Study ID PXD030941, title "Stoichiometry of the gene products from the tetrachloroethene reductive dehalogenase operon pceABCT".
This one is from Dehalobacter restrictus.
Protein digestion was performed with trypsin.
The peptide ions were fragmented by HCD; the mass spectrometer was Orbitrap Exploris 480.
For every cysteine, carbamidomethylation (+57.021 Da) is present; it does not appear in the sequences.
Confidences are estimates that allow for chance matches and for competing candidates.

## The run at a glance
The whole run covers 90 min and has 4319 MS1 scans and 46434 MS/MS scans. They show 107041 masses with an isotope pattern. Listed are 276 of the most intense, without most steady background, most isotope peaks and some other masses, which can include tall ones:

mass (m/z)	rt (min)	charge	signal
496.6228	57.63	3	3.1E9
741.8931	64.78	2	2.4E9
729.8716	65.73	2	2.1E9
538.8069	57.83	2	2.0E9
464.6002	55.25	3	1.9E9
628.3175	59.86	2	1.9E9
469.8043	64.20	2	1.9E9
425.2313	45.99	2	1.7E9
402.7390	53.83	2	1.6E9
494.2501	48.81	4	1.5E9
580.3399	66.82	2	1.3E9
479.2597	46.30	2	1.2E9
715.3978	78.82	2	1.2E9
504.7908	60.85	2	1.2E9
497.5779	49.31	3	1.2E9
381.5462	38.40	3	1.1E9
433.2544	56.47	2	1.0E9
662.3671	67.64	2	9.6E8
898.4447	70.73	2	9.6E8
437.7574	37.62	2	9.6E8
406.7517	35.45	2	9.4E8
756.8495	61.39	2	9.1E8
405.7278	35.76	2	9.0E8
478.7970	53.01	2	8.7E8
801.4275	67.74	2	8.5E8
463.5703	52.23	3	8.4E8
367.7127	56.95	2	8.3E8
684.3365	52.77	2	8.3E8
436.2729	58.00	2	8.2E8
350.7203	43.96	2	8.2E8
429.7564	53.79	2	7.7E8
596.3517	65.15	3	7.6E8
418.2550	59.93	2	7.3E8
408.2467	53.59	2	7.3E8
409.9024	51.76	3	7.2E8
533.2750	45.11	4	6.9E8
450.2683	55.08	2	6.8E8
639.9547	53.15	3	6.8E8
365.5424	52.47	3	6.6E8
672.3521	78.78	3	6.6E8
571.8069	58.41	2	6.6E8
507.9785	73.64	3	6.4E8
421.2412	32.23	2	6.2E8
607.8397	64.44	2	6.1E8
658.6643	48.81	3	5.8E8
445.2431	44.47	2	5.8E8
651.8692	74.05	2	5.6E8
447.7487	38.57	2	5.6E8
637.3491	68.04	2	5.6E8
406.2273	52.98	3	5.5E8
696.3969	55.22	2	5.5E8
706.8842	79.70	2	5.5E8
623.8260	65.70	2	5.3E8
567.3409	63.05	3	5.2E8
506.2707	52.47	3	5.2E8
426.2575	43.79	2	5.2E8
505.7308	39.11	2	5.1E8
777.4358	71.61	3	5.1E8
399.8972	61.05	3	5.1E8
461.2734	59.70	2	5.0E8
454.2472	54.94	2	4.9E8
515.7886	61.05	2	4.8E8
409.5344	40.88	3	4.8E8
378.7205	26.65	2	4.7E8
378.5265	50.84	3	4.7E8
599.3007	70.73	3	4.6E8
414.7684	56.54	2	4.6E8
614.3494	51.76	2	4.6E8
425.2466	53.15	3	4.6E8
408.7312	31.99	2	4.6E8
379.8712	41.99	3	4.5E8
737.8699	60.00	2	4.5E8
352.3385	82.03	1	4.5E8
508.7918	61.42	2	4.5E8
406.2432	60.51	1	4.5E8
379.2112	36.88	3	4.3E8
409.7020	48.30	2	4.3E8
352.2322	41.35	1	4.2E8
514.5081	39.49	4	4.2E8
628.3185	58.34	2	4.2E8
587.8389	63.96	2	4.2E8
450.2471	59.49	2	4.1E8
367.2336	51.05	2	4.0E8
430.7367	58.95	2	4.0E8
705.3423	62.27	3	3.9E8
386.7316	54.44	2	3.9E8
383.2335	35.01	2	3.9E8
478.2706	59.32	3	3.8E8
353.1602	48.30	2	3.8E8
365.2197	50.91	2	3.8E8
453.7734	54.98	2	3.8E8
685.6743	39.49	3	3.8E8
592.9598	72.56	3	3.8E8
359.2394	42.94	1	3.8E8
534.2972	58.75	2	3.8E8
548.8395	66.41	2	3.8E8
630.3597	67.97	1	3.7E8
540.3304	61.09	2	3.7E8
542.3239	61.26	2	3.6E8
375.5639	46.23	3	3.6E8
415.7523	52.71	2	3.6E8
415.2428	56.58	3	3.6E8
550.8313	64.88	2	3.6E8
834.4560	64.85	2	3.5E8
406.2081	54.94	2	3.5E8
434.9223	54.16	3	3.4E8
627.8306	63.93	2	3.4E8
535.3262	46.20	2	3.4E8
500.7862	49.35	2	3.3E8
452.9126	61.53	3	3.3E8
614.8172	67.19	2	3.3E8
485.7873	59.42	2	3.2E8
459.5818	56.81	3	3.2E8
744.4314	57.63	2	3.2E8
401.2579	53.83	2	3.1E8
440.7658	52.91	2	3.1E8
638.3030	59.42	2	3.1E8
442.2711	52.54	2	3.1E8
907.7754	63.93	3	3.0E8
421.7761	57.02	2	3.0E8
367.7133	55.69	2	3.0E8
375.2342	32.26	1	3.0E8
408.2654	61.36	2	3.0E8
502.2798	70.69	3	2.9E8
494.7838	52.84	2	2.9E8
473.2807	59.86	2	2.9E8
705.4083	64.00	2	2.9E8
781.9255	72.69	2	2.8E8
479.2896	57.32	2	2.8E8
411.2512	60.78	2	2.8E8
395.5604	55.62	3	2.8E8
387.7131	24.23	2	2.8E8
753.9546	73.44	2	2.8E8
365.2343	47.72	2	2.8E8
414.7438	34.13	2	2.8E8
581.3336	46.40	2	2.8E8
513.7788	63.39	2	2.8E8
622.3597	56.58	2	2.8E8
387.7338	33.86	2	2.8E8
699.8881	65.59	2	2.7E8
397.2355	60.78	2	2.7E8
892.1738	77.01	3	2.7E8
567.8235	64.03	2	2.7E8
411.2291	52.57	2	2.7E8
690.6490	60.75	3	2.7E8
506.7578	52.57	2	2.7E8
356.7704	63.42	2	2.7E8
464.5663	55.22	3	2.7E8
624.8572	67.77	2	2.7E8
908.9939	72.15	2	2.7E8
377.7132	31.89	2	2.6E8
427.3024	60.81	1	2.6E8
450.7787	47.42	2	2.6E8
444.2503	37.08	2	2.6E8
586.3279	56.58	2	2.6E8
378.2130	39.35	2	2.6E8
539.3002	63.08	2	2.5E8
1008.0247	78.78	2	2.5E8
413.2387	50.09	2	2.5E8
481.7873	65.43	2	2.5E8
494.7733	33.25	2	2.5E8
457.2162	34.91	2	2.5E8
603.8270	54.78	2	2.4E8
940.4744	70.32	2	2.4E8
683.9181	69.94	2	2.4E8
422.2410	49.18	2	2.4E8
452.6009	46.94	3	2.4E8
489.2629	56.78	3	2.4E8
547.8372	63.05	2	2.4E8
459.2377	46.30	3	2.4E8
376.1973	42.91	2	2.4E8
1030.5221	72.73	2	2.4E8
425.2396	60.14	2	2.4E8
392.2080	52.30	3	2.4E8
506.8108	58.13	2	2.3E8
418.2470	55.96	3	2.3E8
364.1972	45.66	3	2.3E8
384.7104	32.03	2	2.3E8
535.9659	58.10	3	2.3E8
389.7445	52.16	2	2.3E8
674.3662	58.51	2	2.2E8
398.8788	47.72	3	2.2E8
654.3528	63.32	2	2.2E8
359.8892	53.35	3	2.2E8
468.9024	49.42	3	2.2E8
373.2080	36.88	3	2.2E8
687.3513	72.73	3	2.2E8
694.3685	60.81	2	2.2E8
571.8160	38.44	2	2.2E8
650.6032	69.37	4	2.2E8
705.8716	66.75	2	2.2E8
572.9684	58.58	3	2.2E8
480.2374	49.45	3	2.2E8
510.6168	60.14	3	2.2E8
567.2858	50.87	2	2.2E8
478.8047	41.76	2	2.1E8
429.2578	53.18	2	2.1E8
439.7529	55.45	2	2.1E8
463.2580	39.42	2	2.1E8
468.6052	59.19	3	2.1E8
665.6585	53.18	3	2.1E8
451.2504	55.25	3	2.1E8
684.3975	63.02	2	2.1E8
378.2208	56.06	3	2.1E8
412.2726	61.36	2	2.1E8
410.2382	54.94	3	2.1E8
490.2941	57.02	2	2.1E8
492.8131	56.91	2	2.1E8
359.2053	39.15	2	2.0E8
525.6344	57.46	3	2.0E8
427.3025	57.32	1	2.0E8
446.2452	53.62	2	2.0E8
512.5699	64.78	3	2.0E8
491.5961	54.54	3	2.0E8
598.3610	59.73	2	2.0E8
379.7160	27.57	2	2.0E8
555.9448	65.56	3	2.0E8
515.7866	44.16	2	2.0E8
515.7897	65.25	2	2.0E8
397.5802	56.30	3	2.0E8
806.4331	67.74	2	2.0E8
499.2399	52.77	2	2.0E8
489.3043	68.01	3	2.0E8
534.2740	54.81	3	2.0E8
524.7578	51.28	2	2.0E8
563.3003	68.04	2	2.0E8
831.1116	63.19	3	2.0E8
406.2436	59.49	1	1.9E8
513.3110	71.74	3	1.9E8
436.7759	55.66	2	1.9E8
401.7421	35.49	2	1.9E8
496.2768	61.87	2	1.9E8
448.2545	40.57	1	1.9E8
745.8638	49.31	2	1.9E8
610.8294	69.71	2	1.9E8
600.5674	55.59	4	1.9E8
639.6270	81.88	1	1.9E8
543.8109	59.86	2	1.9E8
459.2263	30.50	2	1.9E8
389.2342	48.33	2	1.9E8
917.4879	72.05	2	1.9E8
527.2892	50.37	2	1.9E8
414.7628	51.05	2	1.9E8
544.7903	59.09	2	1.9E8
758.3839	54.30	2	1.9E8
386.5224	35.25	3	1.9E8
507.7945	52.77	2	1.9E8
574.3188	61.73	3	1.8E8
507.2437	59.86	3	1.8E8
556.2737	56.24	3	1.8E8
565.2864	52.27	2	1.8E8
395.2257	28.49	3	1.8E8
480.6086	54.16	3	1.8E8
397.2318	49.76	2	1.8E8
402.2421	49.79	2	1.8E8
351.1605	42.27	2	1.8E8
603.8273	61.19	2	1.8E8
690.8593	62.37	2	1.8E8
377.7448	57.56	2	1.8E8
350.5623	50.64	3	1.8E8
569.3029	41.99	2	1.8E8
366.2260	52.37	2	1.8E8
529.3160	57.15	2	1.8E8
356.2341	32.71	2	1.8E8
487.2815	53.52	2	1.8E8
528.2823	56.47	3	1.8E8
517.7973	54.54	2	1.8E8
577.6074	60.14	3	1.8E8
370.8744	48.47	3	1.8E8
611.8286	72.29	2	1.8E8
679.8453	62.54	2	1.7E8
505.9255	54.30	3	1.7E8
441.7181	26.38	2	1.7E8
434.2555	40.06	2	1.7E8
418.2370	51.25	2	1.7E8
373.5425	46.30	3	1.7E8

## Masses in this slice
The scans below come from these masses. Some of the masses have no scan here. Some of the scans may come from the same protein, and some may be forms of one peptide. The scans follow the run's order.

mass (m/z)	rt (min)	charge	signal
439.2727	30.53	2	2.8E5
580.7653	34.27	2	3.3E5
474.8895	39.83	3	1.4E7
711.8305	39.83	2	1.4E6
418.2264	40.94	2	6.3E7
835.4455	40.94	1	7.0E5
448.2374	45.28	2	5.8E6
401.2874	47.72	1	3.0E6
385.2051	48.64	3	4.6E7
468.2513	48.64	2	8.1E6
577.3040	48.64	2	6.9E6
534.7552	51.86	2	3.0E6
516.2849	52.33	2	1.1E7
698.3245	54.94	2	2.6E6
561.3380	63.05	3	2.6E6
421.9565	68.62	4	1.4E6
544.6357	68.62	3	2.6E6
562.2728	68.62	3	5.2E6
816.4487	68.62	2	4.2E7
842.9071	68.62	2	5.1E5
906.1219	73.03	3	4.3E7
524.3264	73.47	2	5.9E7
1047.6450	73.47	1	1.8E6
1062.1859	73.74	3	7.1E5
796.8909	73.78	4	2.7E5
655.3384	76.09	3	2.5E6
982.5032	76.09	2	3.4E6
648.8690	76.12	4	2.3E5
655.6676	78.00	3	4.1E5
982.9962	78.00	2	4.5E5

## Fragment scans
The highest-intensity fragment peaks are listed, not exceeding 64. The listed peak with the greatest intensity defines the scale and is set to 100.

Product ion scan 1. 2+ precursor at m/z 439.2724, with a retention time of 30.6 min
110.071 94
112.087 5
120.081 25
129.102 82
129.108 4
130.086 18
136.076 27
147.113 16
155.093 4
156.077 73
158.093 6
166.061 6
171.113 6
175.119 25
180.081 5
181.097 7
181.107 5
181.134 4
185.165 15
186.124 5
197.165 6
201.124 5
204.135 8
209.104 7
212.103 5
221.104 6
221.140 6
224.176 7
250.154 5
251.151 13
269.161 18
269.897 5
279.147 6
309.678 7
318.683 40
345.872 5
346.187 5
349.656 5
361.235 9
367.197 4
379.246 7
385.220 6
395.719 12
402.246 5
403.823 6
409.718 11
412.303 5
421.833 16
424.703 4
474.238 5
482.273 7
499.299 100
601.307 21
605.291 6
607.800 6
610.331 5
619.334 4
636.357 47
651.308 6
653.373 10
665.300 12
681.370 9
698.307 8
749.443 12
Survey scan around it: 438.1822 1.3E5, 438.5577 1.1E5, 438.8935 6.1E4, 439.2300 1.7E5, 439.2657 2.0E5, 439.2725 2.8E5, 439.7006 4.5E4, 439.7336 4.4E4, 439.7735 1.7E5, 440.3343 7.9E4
Best candidate: KIHPNIR
How sure: almost certain, 99%
Assigned peaks:
110.07: imm. H
112.09: imm. R-NH3
158.09: y1-NH3
175.12: y1
224.18: b2-H2O
250.15: y4++
318.68: y5++
361.24: b3-H2O
379.25: b3
385.22: y3-NH3
402.25: y3
482.27: y4-NH3
499.30: y4
619.33: y5-NH3
636.36: y5
749.44: y6

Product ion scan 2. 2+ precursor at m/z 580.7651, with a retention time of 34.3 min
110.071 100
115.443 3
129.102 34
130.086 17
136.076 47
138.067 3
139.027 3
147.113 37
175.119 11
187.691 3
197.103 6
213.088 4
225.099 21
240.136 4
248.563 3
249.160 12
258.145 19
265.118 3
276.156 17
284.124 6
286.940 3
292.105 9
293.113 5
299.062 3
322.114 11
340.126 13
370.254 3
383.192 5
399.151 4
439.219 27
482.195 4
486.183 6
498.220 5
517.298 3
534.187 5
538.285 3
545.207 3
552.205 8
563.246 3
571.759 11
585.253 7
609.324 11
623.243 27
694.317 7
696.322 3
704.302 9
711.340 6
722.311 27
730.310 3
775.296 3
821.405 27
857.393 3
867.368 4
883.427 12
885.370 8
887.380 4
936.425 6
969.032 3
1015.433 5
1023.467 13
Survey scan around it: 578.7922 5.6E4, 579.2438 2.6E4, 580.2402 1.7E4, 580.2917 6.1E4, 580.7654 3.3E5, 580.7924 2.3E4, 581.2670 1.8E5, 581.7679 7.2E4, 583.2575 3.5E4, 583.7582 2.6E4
Best candidate: HSDPDAVYEK
How sure: almost certain, 99%
Assigned peaks:
110.07: imm. H
129.10: y1-H2O
130.09: y1-NH3
136.08: imm. Y
147.11: y1
197.10: a2
213.09: int DP
225.10: b2
258.15: y2-H2O
265.12: int YE-CO
276.16: y2
284.12: int PDA
293.11: int YE
322.11: b3-H2O
340.13: b3
383.19: int PDAV
399.15: int DPDA
439.22: y3
538.29: y4
552.21: b5
571.76: p-H2O++
609.32: y5
623.24: b6
694.32: a7
704.30: b7-H2O
722.31: b7
821.41: y7
867.37: b8-H2O
885.37: b8
936.43: y8
1023.47: y9

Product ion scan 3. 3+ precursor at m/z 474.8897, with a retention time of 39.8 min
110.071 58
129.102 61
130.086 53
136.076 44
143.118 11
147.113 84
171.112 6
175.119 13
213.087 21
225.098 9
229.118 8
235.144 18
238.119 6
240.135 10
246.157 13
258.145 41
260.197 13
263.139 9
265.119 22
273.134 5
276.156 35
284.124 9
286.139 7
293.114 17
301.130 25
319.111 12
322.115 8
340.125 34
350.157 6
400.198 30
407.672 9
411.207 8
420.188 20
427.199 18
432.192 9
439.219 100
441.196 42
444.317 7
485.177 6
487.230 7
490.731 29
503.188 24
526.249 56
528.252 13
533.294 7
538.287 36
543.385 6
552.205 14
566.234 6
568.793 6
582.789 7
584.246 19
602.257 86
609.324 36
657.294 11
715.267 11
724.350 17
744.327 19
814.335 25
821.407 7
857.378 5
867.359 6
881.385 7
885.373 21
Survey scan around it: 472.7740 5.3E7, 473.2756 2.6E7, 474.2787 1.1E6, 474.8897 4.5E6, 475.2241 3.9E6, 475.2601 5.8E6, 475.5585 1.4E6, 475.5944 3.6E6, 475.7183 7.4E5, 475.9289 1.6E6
Against scan 2, this peptide measures about 262.13 Da heavier. The peaks in common include that scan's y1, y2, y3, y4, y5 and y7. Moved by the same mass: that scan's b2 to 487.23 (b4 here), b3 to 602.26 (b5 here), b5 to 814.34 (b7 here), b6 to 885.37 (b8 here).
Best candidate: VYHSDPDAVYEK
How sure: almost certain, 99%
Assigned peaks:
110.07: imm. H
129.10: y1-H2O
130.09: y1-NH3
136.08: imm. Y
143.12: int AV-CO
147.11: y1
171.11: int AV
213.09: int DP
225.10: int HS
235.14: a2
258.15: y2-H2O
263.14: b2
265.12: int YE-CO
273.13: int YH-CO
276.16: y2
284.12: int PDA
286.14: int DAV
293.11: int YE
301.13: int YH
322.12: int HSD-H2O
340.13: int HSD
350.16: b6++
400.20: b3
407.67: b7++
411.21: y7++
439.22: y3
487.23: b4
503.19: int YHSD
538.29: y4
584.25: b5-H2O
602.26: b5
609.32: y5
724.35: y6
814.34: b7
821.41: y7
857.38: a8
867.36: b8-H2O
885.37: b8
Looks chimeric with: RQQDESHVAILK, charge 3, m/z 475.26; its peaks: y2 260.20, y4 444.32, b4 528.25, y5 543.39, b5 657.29, b6 744.33, b7 881.39

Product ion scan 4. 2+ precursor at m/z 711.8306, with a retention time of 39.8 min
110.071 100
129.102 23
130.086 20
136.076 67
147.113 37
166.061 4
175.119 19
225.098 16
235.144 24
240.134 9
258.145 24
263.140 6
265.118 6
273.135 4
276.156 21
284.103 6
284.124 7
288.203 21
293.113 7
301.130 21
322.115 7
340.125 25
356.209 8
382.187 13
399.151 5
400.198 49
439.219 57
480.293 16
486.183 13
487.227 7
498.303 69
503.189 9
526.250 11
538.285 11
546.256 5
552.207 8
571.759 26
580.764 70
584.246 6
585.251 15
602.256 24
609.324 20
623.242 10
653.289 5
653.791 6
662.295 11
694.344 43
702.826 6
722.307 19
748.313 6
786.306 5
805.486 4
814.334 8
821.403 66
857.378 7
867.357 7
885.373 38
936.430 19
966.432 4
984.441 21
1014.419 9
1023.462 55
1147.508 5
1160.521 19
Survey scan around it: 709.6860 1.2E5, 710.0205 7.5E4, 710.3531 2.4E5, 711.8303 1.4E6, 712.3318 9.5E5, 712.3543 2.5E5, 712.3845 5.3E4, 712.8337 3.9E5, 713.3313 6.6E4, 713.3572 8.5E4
Same neutral mass as scan 3, in a different charge state and at about the same time. The peaks in common include that scan's b7, b8, y1, y2, y3, y4, y5 and y7.
Best candidate: VYHSDPDAVYEK
How sure: almost certain, 99%
Assigned peaks:
110.07: imm. H
129.10: y1-H2O
130.09: y1-NH3
136.08: imm. Y
147.11: y1
225.10: int HS
235.14: a2
258.15: y2-H2O
263.14: b2
265.12: int YE-CO
273.14: int YH-CO
276.16: y2
284.12: int PDA
293.11: int YE
301.13: int YH
322.12: int HSD-H2O
340.13: int HSD
382.19: b3-H2O
399.15: int DPDA
400.20: b3
439.22: y3
487.23: b4
503.19: int YHSD
538.29: y4
546.26: int PDAVY
571.76: y10-H2O++
580.76: y10++
584.25: b5-H2O
602.26: b5
609.32: y5
653.29: y11-H2O++
653.79: y11-H2O++ 13C
662.30: y11++
702.83: p-H2O++
814.33: b7
821.40: y7
857.38: a8
867.36: b8-H2O
885.37: b8
936.43: y8
966.43: b9-H2O
984.44: b9
1023.46: y9
1147.51: b10
1160.52: y10

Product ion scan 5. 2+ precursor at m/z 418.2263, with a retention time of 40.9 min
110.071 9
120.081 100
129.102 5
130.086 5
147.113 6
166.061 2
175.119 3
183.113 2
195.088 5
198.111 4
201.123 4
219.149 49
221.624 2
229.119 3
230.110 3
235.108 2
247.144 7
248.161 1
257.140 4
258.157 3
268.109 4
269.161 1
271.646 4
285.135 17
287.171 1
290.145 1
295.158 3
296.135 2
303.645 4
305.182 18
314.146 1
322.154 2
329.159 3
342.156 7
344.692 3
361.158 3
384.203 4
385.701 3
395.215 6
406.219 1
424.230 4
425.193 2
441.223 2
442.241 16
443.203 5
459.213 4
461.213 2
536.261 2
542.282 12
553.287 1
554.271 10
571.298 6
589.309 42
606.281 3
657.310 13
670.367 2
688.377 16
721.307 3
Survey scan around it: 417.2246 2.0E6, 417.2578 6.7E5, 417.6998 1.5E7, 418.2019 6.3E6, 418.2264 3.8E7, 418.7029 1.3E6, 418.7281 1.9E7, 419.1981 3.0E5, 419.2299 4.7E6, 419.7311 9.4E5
Best candidate: FVFHGTK
How sure: almost certain, 99%
Assigned peaks:
110.07: imm. H
120.08: imm. F
129.10: y1-H2O
130.09: y1-NH3
147.11: y1
195.09: int HG
219.15: a2
221.62: y4++
247.14: b2
248.16: y2
257.14: int FH-CO
285.14: int FH
287.17: y3-H2O
295.16: y5++
296.14: int HGT
305.18: y3
342.16: int FHG
344.69: y6++
384.20: int VFH
424.23: y4-H2O
441.22: int VFHG
442.24: y4
443.20: int FHGT
571.30: y5-H2O
589.31: y5
670.37: y6-H2O
688.38: y6

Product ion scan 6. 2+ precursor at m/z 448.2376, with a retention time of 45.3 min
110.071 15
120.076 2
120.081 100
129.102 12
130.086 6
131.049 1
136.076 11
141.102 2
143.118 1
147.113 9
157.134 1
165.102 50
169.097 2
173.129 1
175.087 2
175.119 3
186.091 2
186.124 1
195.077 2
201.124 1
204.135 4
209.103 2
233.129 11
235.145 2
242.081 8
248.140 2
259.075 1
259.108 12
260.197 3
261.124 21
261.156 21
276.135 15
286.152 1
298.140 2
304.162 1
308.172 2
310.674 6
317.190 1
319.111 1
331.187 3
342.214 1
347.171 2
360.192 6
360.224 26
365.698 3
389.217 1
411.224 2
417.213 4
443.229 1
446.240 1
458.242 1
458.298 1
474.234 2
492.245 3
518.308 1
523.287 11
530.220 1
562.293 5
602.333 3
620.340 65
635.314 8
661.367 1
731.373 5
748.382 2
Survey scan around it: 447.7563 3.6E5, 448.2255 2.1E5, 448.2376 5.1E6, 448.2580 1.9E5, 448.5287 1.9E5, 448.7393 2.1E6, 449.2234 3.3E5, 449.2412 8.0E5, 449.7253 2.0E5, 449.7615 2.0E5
Best candidate: FQPYVGGK
How sure: almost certain, 99%
Assigned peaks:
120.08: imm. F
129.10: y1-H2O
130.09: y1-NH3
136.08: imm. Y
147.11: y1
186.12: y2-H2O
204.14: y2
233.13: int PY-CO
248.14: a2
259.11: b2-NH3
261.12: int PY
261.16: y3
276.14: b2
310.67: y6++
342.21: y4-H2O
360.19: int PYV
360.22: y4
417.21: int PYVG
474.23: int PYVGG
523.29: y5
620.34: y6
635.31: b5
731.37: y7-NH3

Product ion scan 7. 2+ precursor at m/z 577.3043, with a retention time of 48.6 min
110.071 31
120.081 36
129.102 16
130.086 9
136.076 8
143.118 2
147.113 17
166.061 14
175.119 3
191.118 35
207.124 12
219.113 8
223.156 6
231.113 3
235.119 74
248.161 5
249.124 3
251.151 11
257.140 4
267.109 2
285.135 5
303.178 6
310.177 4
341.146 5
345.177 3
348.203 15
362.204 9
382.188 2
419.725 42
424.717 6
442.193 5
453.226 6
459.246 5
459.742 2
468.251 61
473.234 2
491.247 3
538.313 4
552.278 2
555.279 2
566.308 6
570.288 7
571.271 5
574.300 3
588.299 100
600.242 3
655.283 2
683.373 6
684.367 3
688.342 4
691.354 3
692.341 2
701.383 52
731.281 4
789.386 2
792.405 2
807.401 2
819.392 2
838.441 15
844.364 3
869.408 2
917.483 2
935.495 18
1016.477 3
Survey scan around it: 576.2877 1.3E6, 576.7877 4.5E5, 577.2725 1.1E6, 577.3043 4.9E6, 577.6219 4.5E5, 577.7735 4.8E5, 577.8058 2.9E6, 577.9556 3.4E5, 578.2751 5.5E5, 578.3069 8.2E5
Best candidate: AFPHLPENTK
How sure: almost certain, 99%
Assigned peaks:
110.07: imm. H
120.08: imm. F
129.10: y1-H2O
130.09: y1-NH3
147.11: y1
191.12: a2
207.12: int PH-CO
219.11: b2
223.16: int HL-CO
235.12: int PH
248.16: y2
251.15: int HL
341.15: int PEN
345.18: y3-NH3
348.20: int PHL
362.20: y3
382.19: int FPH
419.73: y7++
442.19: int PENT
453.23: b4
459.25: y8-H2O++
459.74: y8-NH3++
468.25: y8++
473.23: y4-H2O
491.25: y4
538.31: a5
566.31: b5
570.29: y5-H2O
571.27: y5-NH3
574.30: int PHLPE
588.30: y5
683.37: y6-H2O
688.34: int PHLPEN
701.38: y6
792.41: b7
838.44: y7
917.48: y8-H2O
935.50: y8

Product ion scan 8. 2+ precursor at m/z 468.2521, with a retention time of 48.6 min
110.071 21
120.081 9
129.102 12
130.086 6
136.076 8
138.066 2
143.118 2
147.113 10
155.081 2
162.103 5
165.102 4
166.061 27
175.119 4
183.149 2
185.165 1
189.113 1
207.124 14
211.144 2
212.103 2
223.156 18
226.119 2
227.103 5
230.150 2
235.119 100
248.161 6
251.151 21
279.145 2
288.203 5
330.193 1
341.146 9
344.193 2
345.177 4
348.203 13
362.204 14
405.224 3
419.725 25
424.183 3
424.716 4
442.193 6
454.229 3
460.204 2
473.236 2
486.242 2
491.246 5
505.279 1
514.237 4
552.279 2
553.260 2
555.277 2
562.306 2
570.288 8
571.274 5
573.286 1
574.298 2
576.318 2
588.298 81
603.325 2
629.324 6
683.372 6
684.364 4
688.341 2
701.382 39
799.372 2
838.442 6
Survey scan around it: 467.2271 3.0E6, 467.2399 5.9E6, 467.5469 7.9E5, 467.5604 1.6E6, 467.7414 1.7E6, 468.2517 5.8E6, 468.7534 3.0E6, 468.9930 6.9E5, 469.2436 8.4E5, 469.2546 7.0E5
Relative to scan 7, the neutral mass is about 218.10 Da lighter. The two peak together, so the shorter may have broken off the longer in the ion source. Shared peaks include that scan's y1, y2, y3, y4, y5, y6, y7 and y7++. Shifted by that mass: scan 7's b4 to 235.12 (b2 here), b5 to 348.20 (b3 here), b7 to 574.30 (b5 here).
Best candidate: PHLPENTK
How sure: almost certain, 99%
Assigned peaks:
110.07: imm. H
129.10: y1-H2O
130.09: y1-NH3
147.11: y1
183.15: int LP-CO
207.12: a2
211.14: int LP
223.16: int HL-CO
227.10: int PE
230.15: y2-H2O
235.12: b2
248.16: y2
251.15: int HL
330.19: b3-H2O
341.15: int PEN
344.19: y3-H2O
345.18: y3-NH3
348.20: b3
362.20: y3
419.73: y7++
442.19: int PENT
454.23: int LPEN
473.24: y4-H2O
491.25: y4
570.29: y5-H2O
571.27: y5-NH3
574.30: b5
588.30: y5
683.37: y6-H2O
688.34: b6
701.38: y6
838.44: y7

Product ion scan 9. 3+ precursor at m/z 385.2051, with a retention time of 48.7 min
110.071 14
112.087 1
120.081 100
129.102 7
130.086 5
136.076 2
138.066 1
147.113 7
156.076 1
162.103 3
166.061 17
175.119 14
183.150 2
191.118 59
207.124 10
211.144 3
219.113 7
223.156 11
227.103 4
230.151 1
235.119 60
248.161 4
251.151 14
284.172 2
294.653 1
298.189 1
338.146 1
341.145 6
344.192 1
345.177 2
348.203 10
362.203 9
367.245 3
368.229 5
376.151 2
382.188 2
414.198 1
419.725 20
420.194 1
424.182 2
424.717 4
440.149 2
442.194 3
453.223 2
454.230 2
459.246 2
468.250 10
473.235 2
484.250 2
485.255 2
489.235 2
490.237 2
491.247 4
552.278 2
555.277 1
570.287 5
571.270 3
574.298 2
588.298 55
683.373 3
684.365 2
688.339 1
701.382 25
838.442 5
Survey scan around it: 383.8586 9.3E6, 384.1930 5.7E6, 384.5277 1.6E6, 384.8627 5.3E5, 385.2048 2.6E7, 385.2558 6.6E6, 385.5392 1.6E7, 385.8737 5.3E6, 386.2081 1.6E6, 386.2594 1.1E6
Same neutral mass as scan 7, in a different charge state and at about the same time. Recurring here: scan 7's y2, y3, y4, y5, y6, y7, y7++ and y8++.
Best candidate: AFPHLPENTK
How sure: almost certain, 99%
Assigned peaks:
110.07: imm. H
120.08: imm. F
129.10: y1-H2O
130.09: y1-NH3
147.11: y1
183.15: int LP-CO
191.12: a2
207.12: int PH-CO
211.14: int LP
219.11: b2
223.16: int HL-CO
227.10: int PE
230.15: y2-H2O
235.12: int PH
248.16: y2
251.15: int HL
294.65: y5++
341.15: int PEN
344.19: y3-H2O
345.18: y3-NH3
348.20: int PHL
362.20: y3
382.19: int FPH
419.73: y7++
442.19: int PENT
453.22: b4
454.23: int LPEN
459.25: y8-H2O++
468.25: y8++
473.24: y4-H2O
491.25: y4
570.29: y5-H2O
571.27: y5-NH3
574.30: int PHLPE
588.30: y5
683.37: y6-H2O
688.34: int PHLPEN
701.38: y6
838.44: y7

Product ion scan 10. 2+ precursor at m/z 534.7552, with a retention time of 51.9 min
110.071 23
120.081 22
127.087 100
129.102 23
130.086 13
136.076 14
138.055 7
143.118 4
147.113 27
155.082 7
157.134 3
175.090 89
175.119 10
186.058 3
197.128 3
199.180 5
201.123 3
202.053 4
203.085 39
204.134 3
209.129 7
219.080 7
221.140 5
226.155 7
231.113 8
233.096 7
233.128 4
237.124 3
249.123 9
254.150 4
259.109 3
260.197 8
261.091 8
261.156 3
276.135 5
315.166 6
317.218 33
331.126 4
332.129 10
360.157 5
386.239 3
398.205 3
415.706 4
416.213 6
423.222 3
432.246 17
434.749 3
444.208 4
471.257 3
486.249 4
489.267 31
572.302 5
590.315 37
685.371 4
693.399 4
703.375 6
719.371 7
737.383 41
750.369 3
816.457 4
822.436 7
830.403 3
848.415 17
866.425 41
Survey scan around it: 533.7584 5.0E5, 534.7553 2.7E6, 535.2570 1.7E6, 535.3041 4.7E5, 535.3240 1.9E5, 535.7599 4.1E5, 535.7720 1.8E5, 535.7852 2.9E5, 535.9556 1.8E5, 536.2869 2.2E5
Best candidate: AMEFTGN(+0.98)GIK
How sure: almost certain, 99%
Assigned peaks:
120.08: imm. F
129.10: y1-H2O
130.09: y1-NH3
147.11: y1
175.09: a2
203.09: b2
231.11: int FT-H2O
233.10: int ME-CO
249.12: int FT
260.20: y2
261.09: int ME
317.22: y3
331.13: int TGN(+0.98)G
332.13: b3
432.25: y4
489.27: y5
572.30: y6-H2O
590.32: y6
719.37: y7-H2O
737.38: y7
848.42: y8-H2O
866.43: y8

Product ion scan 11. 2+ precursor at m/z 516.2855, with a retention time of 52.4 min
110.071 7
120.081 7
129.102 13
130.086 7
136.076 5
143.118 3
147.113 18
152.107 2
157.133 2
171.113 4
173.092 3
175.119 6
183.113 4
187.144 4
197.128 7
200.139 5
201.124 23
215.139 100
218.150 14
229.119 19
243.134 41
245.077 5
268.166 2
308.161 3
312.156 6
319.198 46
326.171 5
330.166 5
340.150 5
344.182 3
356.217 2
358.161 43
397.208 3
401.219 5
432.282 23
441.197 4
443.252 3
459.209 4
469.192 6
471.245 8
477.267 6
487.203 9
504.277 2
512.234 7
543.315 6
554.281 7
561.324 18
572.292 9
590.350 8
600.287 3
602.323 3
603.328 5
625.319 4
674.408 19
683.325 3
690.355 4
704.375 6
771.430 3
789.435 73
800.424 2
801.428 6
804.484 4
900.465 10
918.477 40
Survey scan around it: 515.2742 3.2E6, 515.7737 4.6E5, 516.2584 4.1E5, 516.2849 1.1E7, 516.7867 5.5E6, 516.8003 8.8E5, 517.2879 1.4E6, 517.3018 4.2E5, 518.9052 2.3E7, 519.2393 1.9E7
Best candidate: LEDLEITAK
How sure: almost certain, 99%
Assigned peaks:
129.10: y1-H2O
130.09: y1-NH3
147.11: y1
173.09: int TA
200.14: y2-H2O
201.12: y2-NH3
215.14: a2
218.15: y2
229.12: int DL
243.13: b2
245.08: int ED
319.20: y3
326.17: int EIT-H2O
330.17: a3
340.15: b3-H2O
344.18: int EIT
356.22: int LEI
358.16: b3
432.28: y4
443.25: a4
471.25: b4
487.20: int EDLE
543.32: y5-H2O
561.32: y5
572.29: a5
600.29: b5
674.41: y6
771.43: y7-H2O
789.44: y7
900.47: y8-H2O
918.48: y8

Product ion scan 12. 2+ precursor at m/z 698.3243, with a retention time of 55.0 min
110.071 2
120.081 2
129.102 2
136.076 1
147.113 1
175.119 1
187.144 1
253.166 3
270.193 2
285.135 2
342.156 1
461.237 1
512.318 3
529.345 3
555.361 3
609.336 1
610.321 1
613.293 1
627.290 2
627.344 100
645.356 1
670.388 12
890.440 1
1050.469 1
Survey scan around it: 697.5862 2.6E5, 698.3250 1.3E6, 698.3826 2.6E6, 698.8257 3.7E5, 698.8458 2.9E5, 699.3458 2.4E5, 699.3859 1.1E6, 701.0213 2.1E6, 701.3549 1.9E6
Best candidate: LTMCNMAIEAGGK
How sure: highly likely, 85%
Assigned peaks:
129.10: y1-H2O
147.11: y1
187.14: a2
461.24: y5
627.34: y7-H2O
645.36: y7
890.44: y9
1050.47: y10

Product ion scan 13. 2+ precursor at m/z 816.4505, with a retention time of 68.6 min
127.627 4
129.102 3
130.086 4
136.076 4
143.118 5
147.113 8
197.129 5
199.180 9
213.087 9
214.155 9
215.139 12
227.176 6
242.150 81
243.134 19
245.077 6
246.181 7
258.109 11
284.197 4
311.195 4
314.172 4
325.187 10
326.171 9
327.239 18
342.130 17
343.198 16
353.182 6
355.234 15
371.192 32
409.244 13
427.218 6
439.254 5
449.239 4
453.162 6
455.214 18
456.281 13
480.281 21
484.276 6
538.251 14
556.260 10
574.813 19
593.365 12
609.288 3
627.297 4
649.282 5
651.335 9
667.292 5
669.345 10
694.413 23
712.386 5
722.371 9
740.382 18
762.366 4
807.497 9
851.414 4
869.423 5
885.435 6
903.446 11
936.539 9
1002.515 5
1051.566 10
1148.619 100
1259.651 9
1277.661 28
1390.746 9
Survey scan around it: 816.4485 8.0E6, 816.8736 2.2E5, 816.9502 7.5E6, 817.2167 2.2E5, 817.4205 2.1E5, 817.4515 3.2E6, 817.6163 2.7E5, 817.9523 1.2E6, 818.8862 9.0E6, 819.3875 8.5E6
Best candidate: AGIIEPDEITLAYVK
How sure: almost certain, 99%
Assigned peaks:
129.10: y1-H2O
130.09: y1-NH3
136.08: imm. Y
147.11: y1
197.13: int IT-H2O
199.18: int II-CO
213.09: int PD
214.16: a3
215.14: int IT
227.18: int II
242.15: b3
243.13: int IE
245.08: int DE
246.18: y2
284.20: int GII
327.24: a4
342.13: int EPD
355.23: b4
409.24: y3
449.24: int TLAY
455.21: int IEPD
456.28: a5
480.28: y4
484.28: b5
556.26: int PDEIT
574.81: y10++
593.37: y5
669.35: int PDEITL
694.41: y6
807.50: y7
936.54: y8
1051.57: y9
1148.62: y10
1259.65: y11-H2O
1277.66: y11
1390.75: y12

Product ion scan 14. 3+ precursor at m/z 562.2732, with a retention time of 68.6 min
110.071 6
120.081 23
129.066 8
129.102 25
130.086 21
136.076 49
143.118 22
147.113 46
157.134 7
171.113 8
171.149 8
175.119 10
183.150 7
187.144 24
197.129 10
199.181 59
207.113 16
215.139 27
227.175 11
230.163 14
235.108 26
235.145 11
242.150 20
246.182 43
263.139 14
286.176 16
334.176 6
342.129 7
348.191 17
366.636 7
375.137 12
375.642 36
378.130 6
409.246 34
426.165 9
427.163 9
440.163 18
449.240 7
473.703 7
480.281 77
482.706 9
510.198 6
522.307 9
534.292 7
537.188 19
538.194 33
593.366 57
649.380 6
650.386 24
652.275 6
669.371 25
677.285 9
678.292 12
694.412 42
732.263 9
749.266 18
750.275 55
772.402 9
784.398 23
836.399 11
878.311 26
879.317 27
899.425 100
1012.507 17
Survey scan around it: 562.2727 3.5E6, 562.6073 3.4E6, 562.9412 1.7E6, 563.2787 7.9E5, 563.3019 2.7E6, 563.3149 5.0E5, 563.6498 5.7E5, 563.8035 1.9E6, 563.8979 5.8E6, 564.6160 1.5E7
Relative to scan 13, this peptide measures about 52.91 Da heavier. Shared peaks include that scan's b3, y1, y2, y3, y4, y5 and y6. Moved by the same mass: that scan's b5 to 537.19.
Best candidate: AGIIEPDEITLAYVK with an iron(III) ion in place of three protons (+52.911 Da); the site is not settled
How sure: highly likely, 90%
Assigned peaks:
129.07: b2
129.10: y1-H2O
130.09: y1-NH3
136.08: imm. Y
147.11: y1
242.15: b3
246.18: y2
286.18: int TLA
334.18: int AYV
342.13: int PDE
348.19: int LAY
409.25: y3
449.24: int TLAY
480.28: y4
537.19: b5
593.37: y5
694.41: y6
749.27: b7
878.31: b8
879.32: b8 13C

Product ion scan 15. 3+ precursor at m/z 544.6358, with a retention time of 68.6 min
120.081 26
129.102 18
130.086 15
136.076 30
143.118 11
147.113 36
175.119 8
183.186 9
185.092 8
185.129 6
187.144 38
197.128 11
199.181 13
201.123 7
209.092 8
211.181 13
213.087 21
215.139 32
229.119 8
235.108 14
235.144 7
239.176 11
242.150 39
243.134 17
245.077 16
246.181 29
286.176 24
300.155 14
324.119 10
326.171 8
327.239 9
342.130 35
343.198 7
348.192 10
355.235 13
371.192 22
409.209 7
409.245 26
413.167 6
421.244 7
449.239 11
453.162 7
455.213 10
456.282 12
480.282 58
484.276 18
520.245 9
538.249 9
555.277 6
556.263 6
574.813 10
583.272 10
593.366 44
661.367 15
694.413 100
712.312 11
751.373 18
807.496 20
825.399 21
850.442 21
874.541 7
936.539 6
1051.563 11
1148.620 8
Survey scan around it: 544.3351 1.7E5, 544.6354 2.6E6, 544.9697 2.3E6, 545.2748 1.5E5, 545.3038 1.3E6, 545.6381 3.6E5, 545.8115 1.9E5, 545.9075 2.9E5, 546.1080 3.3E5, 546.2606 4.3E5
The same neutral mass as scan 13, in a different charge state and at about the same time. Recurring here: that scan's y4, y5, y6, y7, y8, y9, y10 and y10++.
Best candidate: AGIIEPDEITLAYVK
How sure: almost certain, 99%
Assigned peaks:
129.10: y1-H2O
130.09: y1-NH3
136.08: imm. Y
147.11: y1
185.09: int PD-CO
185.13: int LA
187.14: int IT-CO
197.13: int IT-H2O
213.09: int PD
215.14: int IT
235.11: int AY
242.15: b3
243.13: int IE
245.08: int DE
246.18: y2
286.18: int TLA
324.12: int EPD-H2O
327.24: a4
342.13: int EPD
348.19: int LAY
355.24: b4
409.25: y3
449.24: int TLAY
455.21: int IEPD
456.28: a5
480.28: y4
484.28: b5
556.26: int PDEIT
574.81: y10++
593.37: y5
694.41: y6
807.50: y7
825.40: b8
936.54: y8
1051.56: y9
1148.62: y10

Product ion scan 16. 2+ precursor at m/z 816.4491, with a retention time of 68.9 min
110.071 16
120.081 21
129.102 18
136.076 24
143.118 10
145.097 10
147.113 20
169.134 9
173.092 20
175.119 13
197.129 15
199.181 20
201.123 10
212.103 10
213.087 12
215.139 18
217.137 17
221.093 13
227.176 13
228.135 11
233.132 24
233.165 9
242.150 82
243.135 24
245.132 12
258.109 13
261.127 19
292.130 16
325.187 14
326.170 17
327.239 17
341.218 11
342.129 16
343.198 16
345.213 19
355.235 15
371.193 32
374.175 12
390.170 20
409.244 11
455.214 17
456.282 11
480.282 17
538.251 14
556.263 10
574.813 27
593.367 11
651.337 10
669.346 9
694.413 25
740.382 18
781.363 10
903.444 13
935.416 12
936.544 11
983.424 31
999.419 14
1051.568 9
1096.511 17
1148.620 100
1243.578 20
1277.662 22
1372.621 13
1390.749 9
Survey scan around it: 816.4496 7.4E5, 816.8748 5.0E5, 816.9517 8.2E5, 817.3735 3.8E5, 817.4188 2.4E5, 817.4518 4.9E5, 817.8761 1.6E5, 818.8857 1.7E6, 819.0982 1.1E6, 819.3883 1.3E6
The same neutral mass as scan 15, in a different charge state and at about the same time. The peaks in common include scan 15's y3, y4, y5, y6, y8, y9, y10 and y10++.
Best candidate: AGIIEPDEITLAYVK
How sure: almost certain, 99%
Assigned peaks:
129.10: y1-H2O
136.08: imm. Y
147.11: y1
242.15: b3
327.24: a4
342.13: int EPD
355.24: b4
409.24: y3
455.21: int IEPD
480.28: y4
556.26: int PDEIT
574.81: y10++
593.37: y5
669.35: int PDEITL
694.41: y6
936.54: y8
1051.57: y9
1148.62: y10
1277.66: y11
1390.75: y12

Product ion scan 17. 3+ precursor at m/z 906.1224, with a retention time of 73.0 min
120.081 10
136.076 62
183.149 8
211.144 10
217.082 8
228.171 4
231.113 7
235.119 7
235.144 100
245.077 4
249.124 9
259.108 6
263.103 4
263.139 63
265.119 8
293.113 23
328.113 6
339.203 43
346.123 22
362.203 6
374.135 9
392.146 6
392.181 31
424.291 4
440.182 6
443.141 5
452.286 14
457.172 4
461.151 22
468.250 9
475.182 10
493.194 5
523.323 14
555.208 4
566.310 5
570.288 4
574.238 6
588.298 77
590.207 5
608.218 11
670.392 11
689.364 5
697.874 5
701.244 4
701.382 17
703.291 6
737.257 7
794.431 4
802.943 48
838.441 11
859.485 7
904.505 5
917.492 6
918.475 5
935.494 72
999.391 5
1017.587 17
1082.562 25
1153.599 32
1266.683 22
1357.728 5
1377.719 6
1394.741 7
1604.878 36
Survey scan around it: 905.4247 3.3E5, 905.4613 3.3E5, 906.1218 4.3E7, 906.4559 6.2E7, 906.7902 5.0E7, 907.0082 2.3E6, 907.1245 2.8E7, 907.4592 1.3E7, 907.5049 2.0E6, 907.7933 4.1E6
Compared with scan 7, the neutral mass is about 1562.75 Da heavier. Shared peaks include scan 7's y3, y5, y6, y7, y8 and y8++.
Best candidate: VYEFDTEDIPLQIAFPHLPENTK
How sure: almost certain, 99%
Assigned peaks:
120.08: imm. F
136.08: imm. Y
183.15: int IP-CO
211.14: int IP
217.08: int DT
235.12: int PH
235.14: a2
245.08: int ED
263.10: int FD
263.14: b2
265.12: int YE-CO
293.11: int YE
328.11: int DTE-H2O
339.20: int PLQ
346.12: int DTE
362.20: y3
374.14: int EFD-H2O
392.15: int EFD
392.18: b3
440.18: int YEF
452.29: int IPLQ
461.15: int DTED
468.25: y8++
493.19: int EFDT
523.32: int PLQIA
555.21: int YEFD
570.29: y5-H2O
588.30: y5
670.39: int PLQIAF
689.36: y12-NH3++
697.87: y12++
701.38: y6
794.43: y14-NH3++
802.94: y14++
838.44: y7
859.49: y15++
917.49: y8-H2O
918.48: y8-NH3
935.49: y8
999.39: b8
1082.56: y9
1153.60: y10
1266.68: y11
1377.72: y12-NH3
1394.74: y12
1604.88: y14

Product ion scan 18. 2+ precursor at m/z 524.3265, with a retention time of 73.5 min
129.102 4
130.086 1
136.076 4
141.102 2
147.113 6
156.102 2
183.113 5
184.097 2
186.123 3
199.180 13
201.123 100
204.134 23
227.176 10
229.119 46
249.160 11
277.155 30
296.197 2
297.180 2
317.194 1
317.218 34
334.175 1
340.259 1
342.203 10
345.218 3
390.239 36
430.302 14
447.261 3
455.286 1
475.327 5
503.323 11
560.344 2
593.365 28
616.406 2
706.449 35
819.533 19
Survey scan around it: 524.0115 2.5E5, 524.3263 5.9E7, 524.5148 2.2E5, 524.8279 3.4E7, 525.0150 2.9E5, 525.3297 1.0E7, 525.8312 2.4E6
Best candidate: DLILYIIGK
How sure: almost certain, 99%
Assigned peaks:
129.10: y1-H2O
130.09: y1-NH3
136.08: imm. Y
147.11: y1
186.12: y2-H2O
199.18: int LI-CO
201.12: a2
204.13: y2
227.18: int LI
229.12: b2
249.16: int LY-CO
277.16: int LY
317.22: y3
340.26: int LIL
342.20: b3
345.22: y6-NH3++
390.24: int ILY
430.30: y4
447.26: int YIIG
455.29: b4
503.32: int LILY
593.37: y5
706.45: y6
819.53: y7

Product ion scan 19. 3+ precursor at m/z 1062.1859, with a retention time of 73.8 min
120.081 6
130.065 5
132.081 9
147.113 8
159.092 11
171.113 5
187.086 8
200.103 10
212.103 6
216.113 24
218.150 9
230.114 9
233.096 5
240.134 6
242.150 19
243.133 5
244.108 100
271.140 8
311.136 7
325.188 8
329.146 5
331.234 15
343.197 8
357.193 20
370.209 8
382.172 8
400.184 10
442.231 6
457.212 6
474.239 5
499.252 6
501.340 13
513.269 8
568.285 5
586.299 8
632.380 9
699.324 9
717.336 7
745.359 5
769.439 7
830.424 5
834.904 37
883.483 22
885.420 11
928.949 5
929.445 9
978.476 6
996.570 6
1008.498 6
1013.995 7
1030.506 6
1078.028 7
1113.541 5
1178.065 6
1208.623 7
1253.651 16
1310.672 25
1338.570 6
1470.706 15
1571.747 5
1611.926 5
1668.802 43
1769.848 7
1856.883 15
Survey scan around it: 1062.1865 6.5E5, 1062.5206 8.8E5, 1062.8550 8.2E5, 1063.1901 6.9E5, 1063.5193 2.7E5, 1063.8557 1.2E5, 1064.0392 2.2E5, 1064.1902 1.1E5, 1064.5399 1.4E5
Best candidate: GWIQTMIEAGAAVSTPTCGPCLGGHMGILAK
How sure: almost certain, 99%
Assigned peaks:
147.11: y1
159.09: imm. W
171.11: int AV
200.10: int AGA
212.10: int QT-H2O
216.11: a2
218.15: y2
230.11: int QT
233.10: int TM
242.15: int IQ
243.13: int IE
244.11: b2
271.14: int AGAA
325.19: int IQT-H2O
329.15: int EAGA
331.23: y3
343.20: int IQT
357.19: b3
474.24: int IQTM
501.34: y5
568.29: b5-H2O
586.30: b5
632.38: y6
699.32: b6-H2O
717.34: b6
769.44: y7
830.42: b7
834.90: y16++
883.48: y9
928.95: y18++
929.45: y18++ 13C
978.48: y19++
996.57: y10
1014.00: y20++
1030.51: b9
1078.03: y22++
1113.54: y23++
1178.07: y24++
1253.65: y12
1310.67: y13
1470.71: y14
1571.75: y15
1668.80: y16
1769.85: y17
1856.88: y18

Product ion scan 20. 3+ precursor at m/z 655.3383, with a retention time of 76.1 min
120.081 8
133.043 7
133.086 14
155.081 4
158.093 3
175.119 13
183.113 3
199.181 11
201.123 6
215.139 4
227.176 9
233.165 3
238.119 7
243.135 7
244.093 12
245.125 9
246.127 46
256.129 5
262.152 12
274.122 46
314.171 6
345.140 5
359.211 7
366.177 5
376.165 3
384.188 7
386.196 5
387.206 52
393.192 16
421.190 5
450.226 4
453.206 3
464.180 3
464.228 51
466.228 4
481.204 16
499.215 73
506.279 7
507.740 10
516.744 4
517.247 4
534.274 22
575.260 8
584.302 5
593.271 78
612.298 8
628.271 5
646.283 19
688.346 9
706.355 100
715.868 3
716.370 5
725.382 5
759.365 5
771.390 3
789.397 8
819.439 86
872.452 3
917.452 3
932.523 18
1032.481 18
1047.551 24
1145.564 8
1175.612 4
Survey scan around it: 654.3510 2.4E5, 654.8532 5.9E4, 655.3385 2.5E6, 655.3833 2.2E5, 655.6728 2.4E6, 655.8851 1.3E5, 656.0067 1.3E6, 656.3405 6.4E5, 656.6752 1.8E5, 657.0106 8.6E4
Best candidate: CLIFPGTQDILLEAMSR
How sure: almost certain, 99%
Assigned peaks:
120.08: imm. F
133.04: a1
155.08: int PG
158.09: y1-NH3
175.12: y1
199.18: int LI-CO
215.14: int LE-CO
227.18: int LI
238.12: int PGT-H2O
243.14: int LE
244.09: int QD
245.13: y2-NH3
246.13: a2
256.13: int PGT
262.15: y2
274.12: b2
314.17: int LEA
345.14: int TQD
359.21: a3
376.17: y3-NH3
384.19: int PGTQ
387.21: b3
393.19: y3
464.23: y4
499.22: int PGTQD
506.28: a4
534.27: b4
575.26: y5-H2O
593.27: y5
612.30: int PGTQDI
688.35: b6
706.36: y6
715.87: y13++
716.37: y13++ 13C
771.39: b7-H2O
789.40: b7
819.44: y7
917.45: b8
932.52: y8
1032.48: b9
1047.55: y9
1145.56: b10
1175.61: y10

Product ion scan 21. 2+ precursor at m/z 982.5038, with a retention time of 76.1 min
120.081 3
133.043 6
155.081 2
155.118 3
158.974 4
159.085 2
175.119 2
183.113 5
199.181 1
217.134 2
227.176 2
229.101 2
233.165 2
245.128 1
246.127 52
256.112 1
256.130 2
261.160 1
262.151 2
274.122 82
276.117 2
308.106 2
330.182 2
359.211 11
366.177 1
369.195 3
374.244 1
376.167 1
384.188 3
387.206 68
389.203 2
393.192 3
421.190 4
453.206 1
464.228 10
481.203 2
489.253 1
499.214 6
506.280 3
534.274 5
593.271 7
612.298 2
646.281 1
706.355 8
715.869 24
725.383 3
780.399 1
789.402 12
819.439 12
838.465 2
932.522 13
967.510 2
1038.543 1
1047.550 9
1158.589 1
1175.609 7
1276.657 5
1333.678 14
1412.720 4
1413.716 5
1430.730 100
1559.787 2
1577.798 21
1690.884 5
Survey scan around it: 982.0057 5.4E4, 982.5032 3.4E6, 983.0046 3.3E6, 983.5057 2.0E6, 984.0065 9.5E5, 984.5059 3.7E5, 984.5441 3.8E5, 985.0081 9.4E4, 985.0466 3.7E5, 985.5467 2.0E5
Same neutral mass as scan 20, in a different charge state and at about the same time. Shared peaks include that scan's y4, y5, y6, y7, y8, y9, y10 and y13++.
Best candidate: CLIFPGTQDILLEAMSR
How sure: almost certain, 99%
Assigned peaks:
120.08: imm. F
133.04: a1
155.08: int PG
175.12: y1
199.18: int LI-CO
227.18: int LI
233.17: int IF-CO
245.13: y2-NH3
246.13: a2
256.11: b2-H2O
256.13: int PGT
261.16: int IF
262.15: y2
274.12: b2
359.21: a3
369.20: b3-H2O
374.24: int LIF
376.17: y3-NH3
384.19: int PGTQ
387.21: b3
393.19: y3
464.23: y4
499.21: int PGTQD
506.28: a4
534.27: b4
593.27: y5
612.30: int PGTQDI
706.36: y6
715.87: y13++
780.40: y14-H2O++
789.40: b7
819.44: y7
932.52: y8
1047.55: y9
1158.59: y10-NH3
1175.61: y10
1276.66: y11
1333.68: y12
1412.72: y13-H2O
1413.72: y13-NH3
1430.73: y13
1559.79: y14-H2O
1577.80: y14
1690.88: y15

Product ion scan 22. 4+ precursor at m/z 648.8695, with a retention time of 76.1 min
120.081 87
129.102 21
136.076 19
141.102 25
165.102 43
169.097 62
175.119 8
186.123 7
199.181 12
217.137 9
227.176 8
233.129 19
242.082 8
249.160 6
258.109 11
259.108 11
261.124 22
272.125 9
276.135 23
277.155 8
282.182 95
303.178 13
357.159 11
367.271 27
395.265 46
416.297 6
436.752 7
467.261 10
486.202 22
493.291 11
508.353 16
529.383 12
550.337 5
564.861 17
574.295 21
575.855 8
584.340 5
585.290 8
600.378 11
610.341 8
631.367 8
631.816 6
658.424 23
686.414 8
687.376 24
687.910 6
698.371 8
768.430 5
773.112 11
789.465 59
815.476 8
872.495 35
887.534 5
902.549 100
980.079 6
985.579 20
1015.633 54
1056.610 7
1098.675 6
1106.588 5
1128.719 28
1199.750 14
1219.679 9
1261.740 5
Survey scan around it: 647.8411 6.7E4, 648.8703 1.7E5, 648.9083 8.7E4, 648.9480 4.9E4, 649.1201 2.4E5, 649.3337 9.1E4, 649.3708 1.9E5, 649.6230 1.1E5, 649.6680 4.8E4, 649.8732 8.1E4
Best candidate: FQPYVGGKDLILYIIGKIGVDGAR
How sure: almost certain, 99%
Assigned peaks:
120.08: imm. F
136.08: imm. Y
175.12: y1
259.11: b2-NH3
272.13: int GVD
276.14: b2
303.18: y3
436.75: y9++
493.29: y10++
574.30: y6
631.37: y12++
686.41: y20+++
687.38: y7
687.91: y13++
773.11: y22+++
815.48: y8
872.50: y9
985.58: y10
1098.68: y11
1261.74: y12

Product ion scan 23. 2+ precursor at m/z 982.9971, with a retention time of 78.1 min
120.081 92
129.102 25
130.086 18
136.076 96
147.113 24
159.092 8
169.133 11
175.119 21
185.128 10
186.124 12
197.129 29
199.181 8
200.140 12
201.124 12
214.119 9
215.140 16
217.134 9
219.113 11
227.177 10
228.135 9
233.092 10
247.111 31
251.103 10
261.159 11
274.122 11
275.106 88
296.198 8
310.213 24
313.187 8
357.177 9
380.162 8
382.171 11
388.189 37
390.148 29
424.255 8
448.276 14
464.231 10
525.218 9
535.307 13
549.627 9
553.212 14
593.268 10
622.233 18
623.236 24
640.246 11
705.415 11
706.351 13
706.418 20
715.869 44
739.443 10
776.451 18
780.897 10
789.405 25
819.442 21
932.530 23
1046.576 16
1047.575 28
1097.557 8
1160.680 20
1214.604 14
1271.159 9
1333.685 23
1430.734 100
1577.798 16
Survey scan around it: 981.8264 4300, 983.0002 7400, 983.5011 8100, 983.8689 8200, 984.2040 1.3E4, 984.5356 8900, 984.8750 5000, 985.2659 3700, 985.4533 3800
Best candidate: CLIFPGTQDILLEAMSR as its M+1 isotope
How sure: highly likely, 90%
Assigned peaks:
120.08: imm. F
175.12: y1
274.12: b2
357.18: int QDI
464.23: y4
593.27: y5
706.35: y6
715.87: y13++
780.90: y14-NH3++
789.41: b7
819.44: y7
932.53: y8
1333.69: y12
1430.73: y13
1577.80: y14

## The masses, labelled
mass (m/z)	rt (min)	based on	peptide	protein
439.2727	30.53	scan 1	KIHPNIR	leuC
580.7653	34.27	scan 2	HSDPDAVYEK	leuC
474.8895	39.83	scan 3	VYHSDPDAVYEK	leuC
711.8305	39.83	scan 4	VYHSDPDAVYEK	leuC
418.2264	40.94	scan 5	FVFHGTK	leuC
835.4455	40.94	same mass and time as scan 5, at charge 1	FVFHGTK	leuC
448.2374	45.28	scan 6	FQPYVGGK	leuC
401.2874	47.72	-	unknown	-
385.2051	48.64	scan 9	AFPHLPENTK	leuC
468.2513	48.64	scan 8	PHLPENTK	leuC
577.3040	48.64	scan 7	AFPHLPENTK	leuC
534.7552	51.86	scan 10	AMEFTGN(+0.98)GIK	leuC
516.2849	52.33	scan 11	LEDLEITAK	leuC
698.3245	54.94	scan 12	LTMCNMAIEAGGK	leuC
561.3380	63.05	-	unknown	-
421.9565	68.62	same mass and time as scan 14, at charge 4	AGIIEPDEITLAYVK and an iron(III) ion in place of three protons (+52.911 Da), position not fixed by the fragments	leuC
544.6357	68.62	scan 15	AGIIEPDEITLAYVK	leuC
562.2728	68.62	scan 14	AGIIEPDEITLAYVK with an iron(III) ion in place of three protons (+52.911 Da); the site is not settled	leuC
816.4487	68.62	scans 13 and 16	AGIIEPDEITLAYVK	leuC
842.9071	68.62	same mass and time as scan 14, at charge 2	AGIIEPDEITLAYVK plus an iron(III) ion in place of three protons (+52.911 Da), site not determined	leuC
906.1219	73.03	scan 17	VYEFDTEDIPLQIAFPHLPENTK	leuC
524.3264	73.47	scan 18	DLILYIIGK	leuC
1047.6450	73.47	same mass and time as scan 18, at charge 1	DLILYIIGK	leuC
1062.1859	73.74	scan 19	GWIQTMIEAGAAVSTPTCGPCLGGHMGILAK	leuC
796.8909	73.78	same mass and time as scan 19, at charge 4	GWIQTMIEAGAAVSTPTCGPCLGGHMGILAK	leuC
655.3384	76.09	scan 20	CLIFPGTQDILLEAMSR	leuC
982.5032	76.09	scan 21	CLIFPGTQDILLEAMSR	leuC
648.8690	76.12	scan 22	FQPYVGGKDLILYIIGKIGVDGAR	leuC
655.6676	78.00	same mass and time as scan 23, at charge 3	CLIFPGTQDILLEAMSR as its M+1 isotope	leuC
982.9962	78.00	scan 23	CLIFPGTQDILLEAMSR as its M+1 isotope	leuC

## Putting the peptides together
- Scans 1, 2, 3, 4, 5, 6, 7, 8, 9, 10, 11, 12, 13, 14, 15, 16, 17, 18, 19, 20, 21, 22 and 23: 16 peptides of 3-isopropylmalate dehydratase large subunit (leuC, A0A857DJJ4). These scans cover residues 163-193, 196-205, 213-240, 249-283, 306-314 and 320-374 of its 424 residues.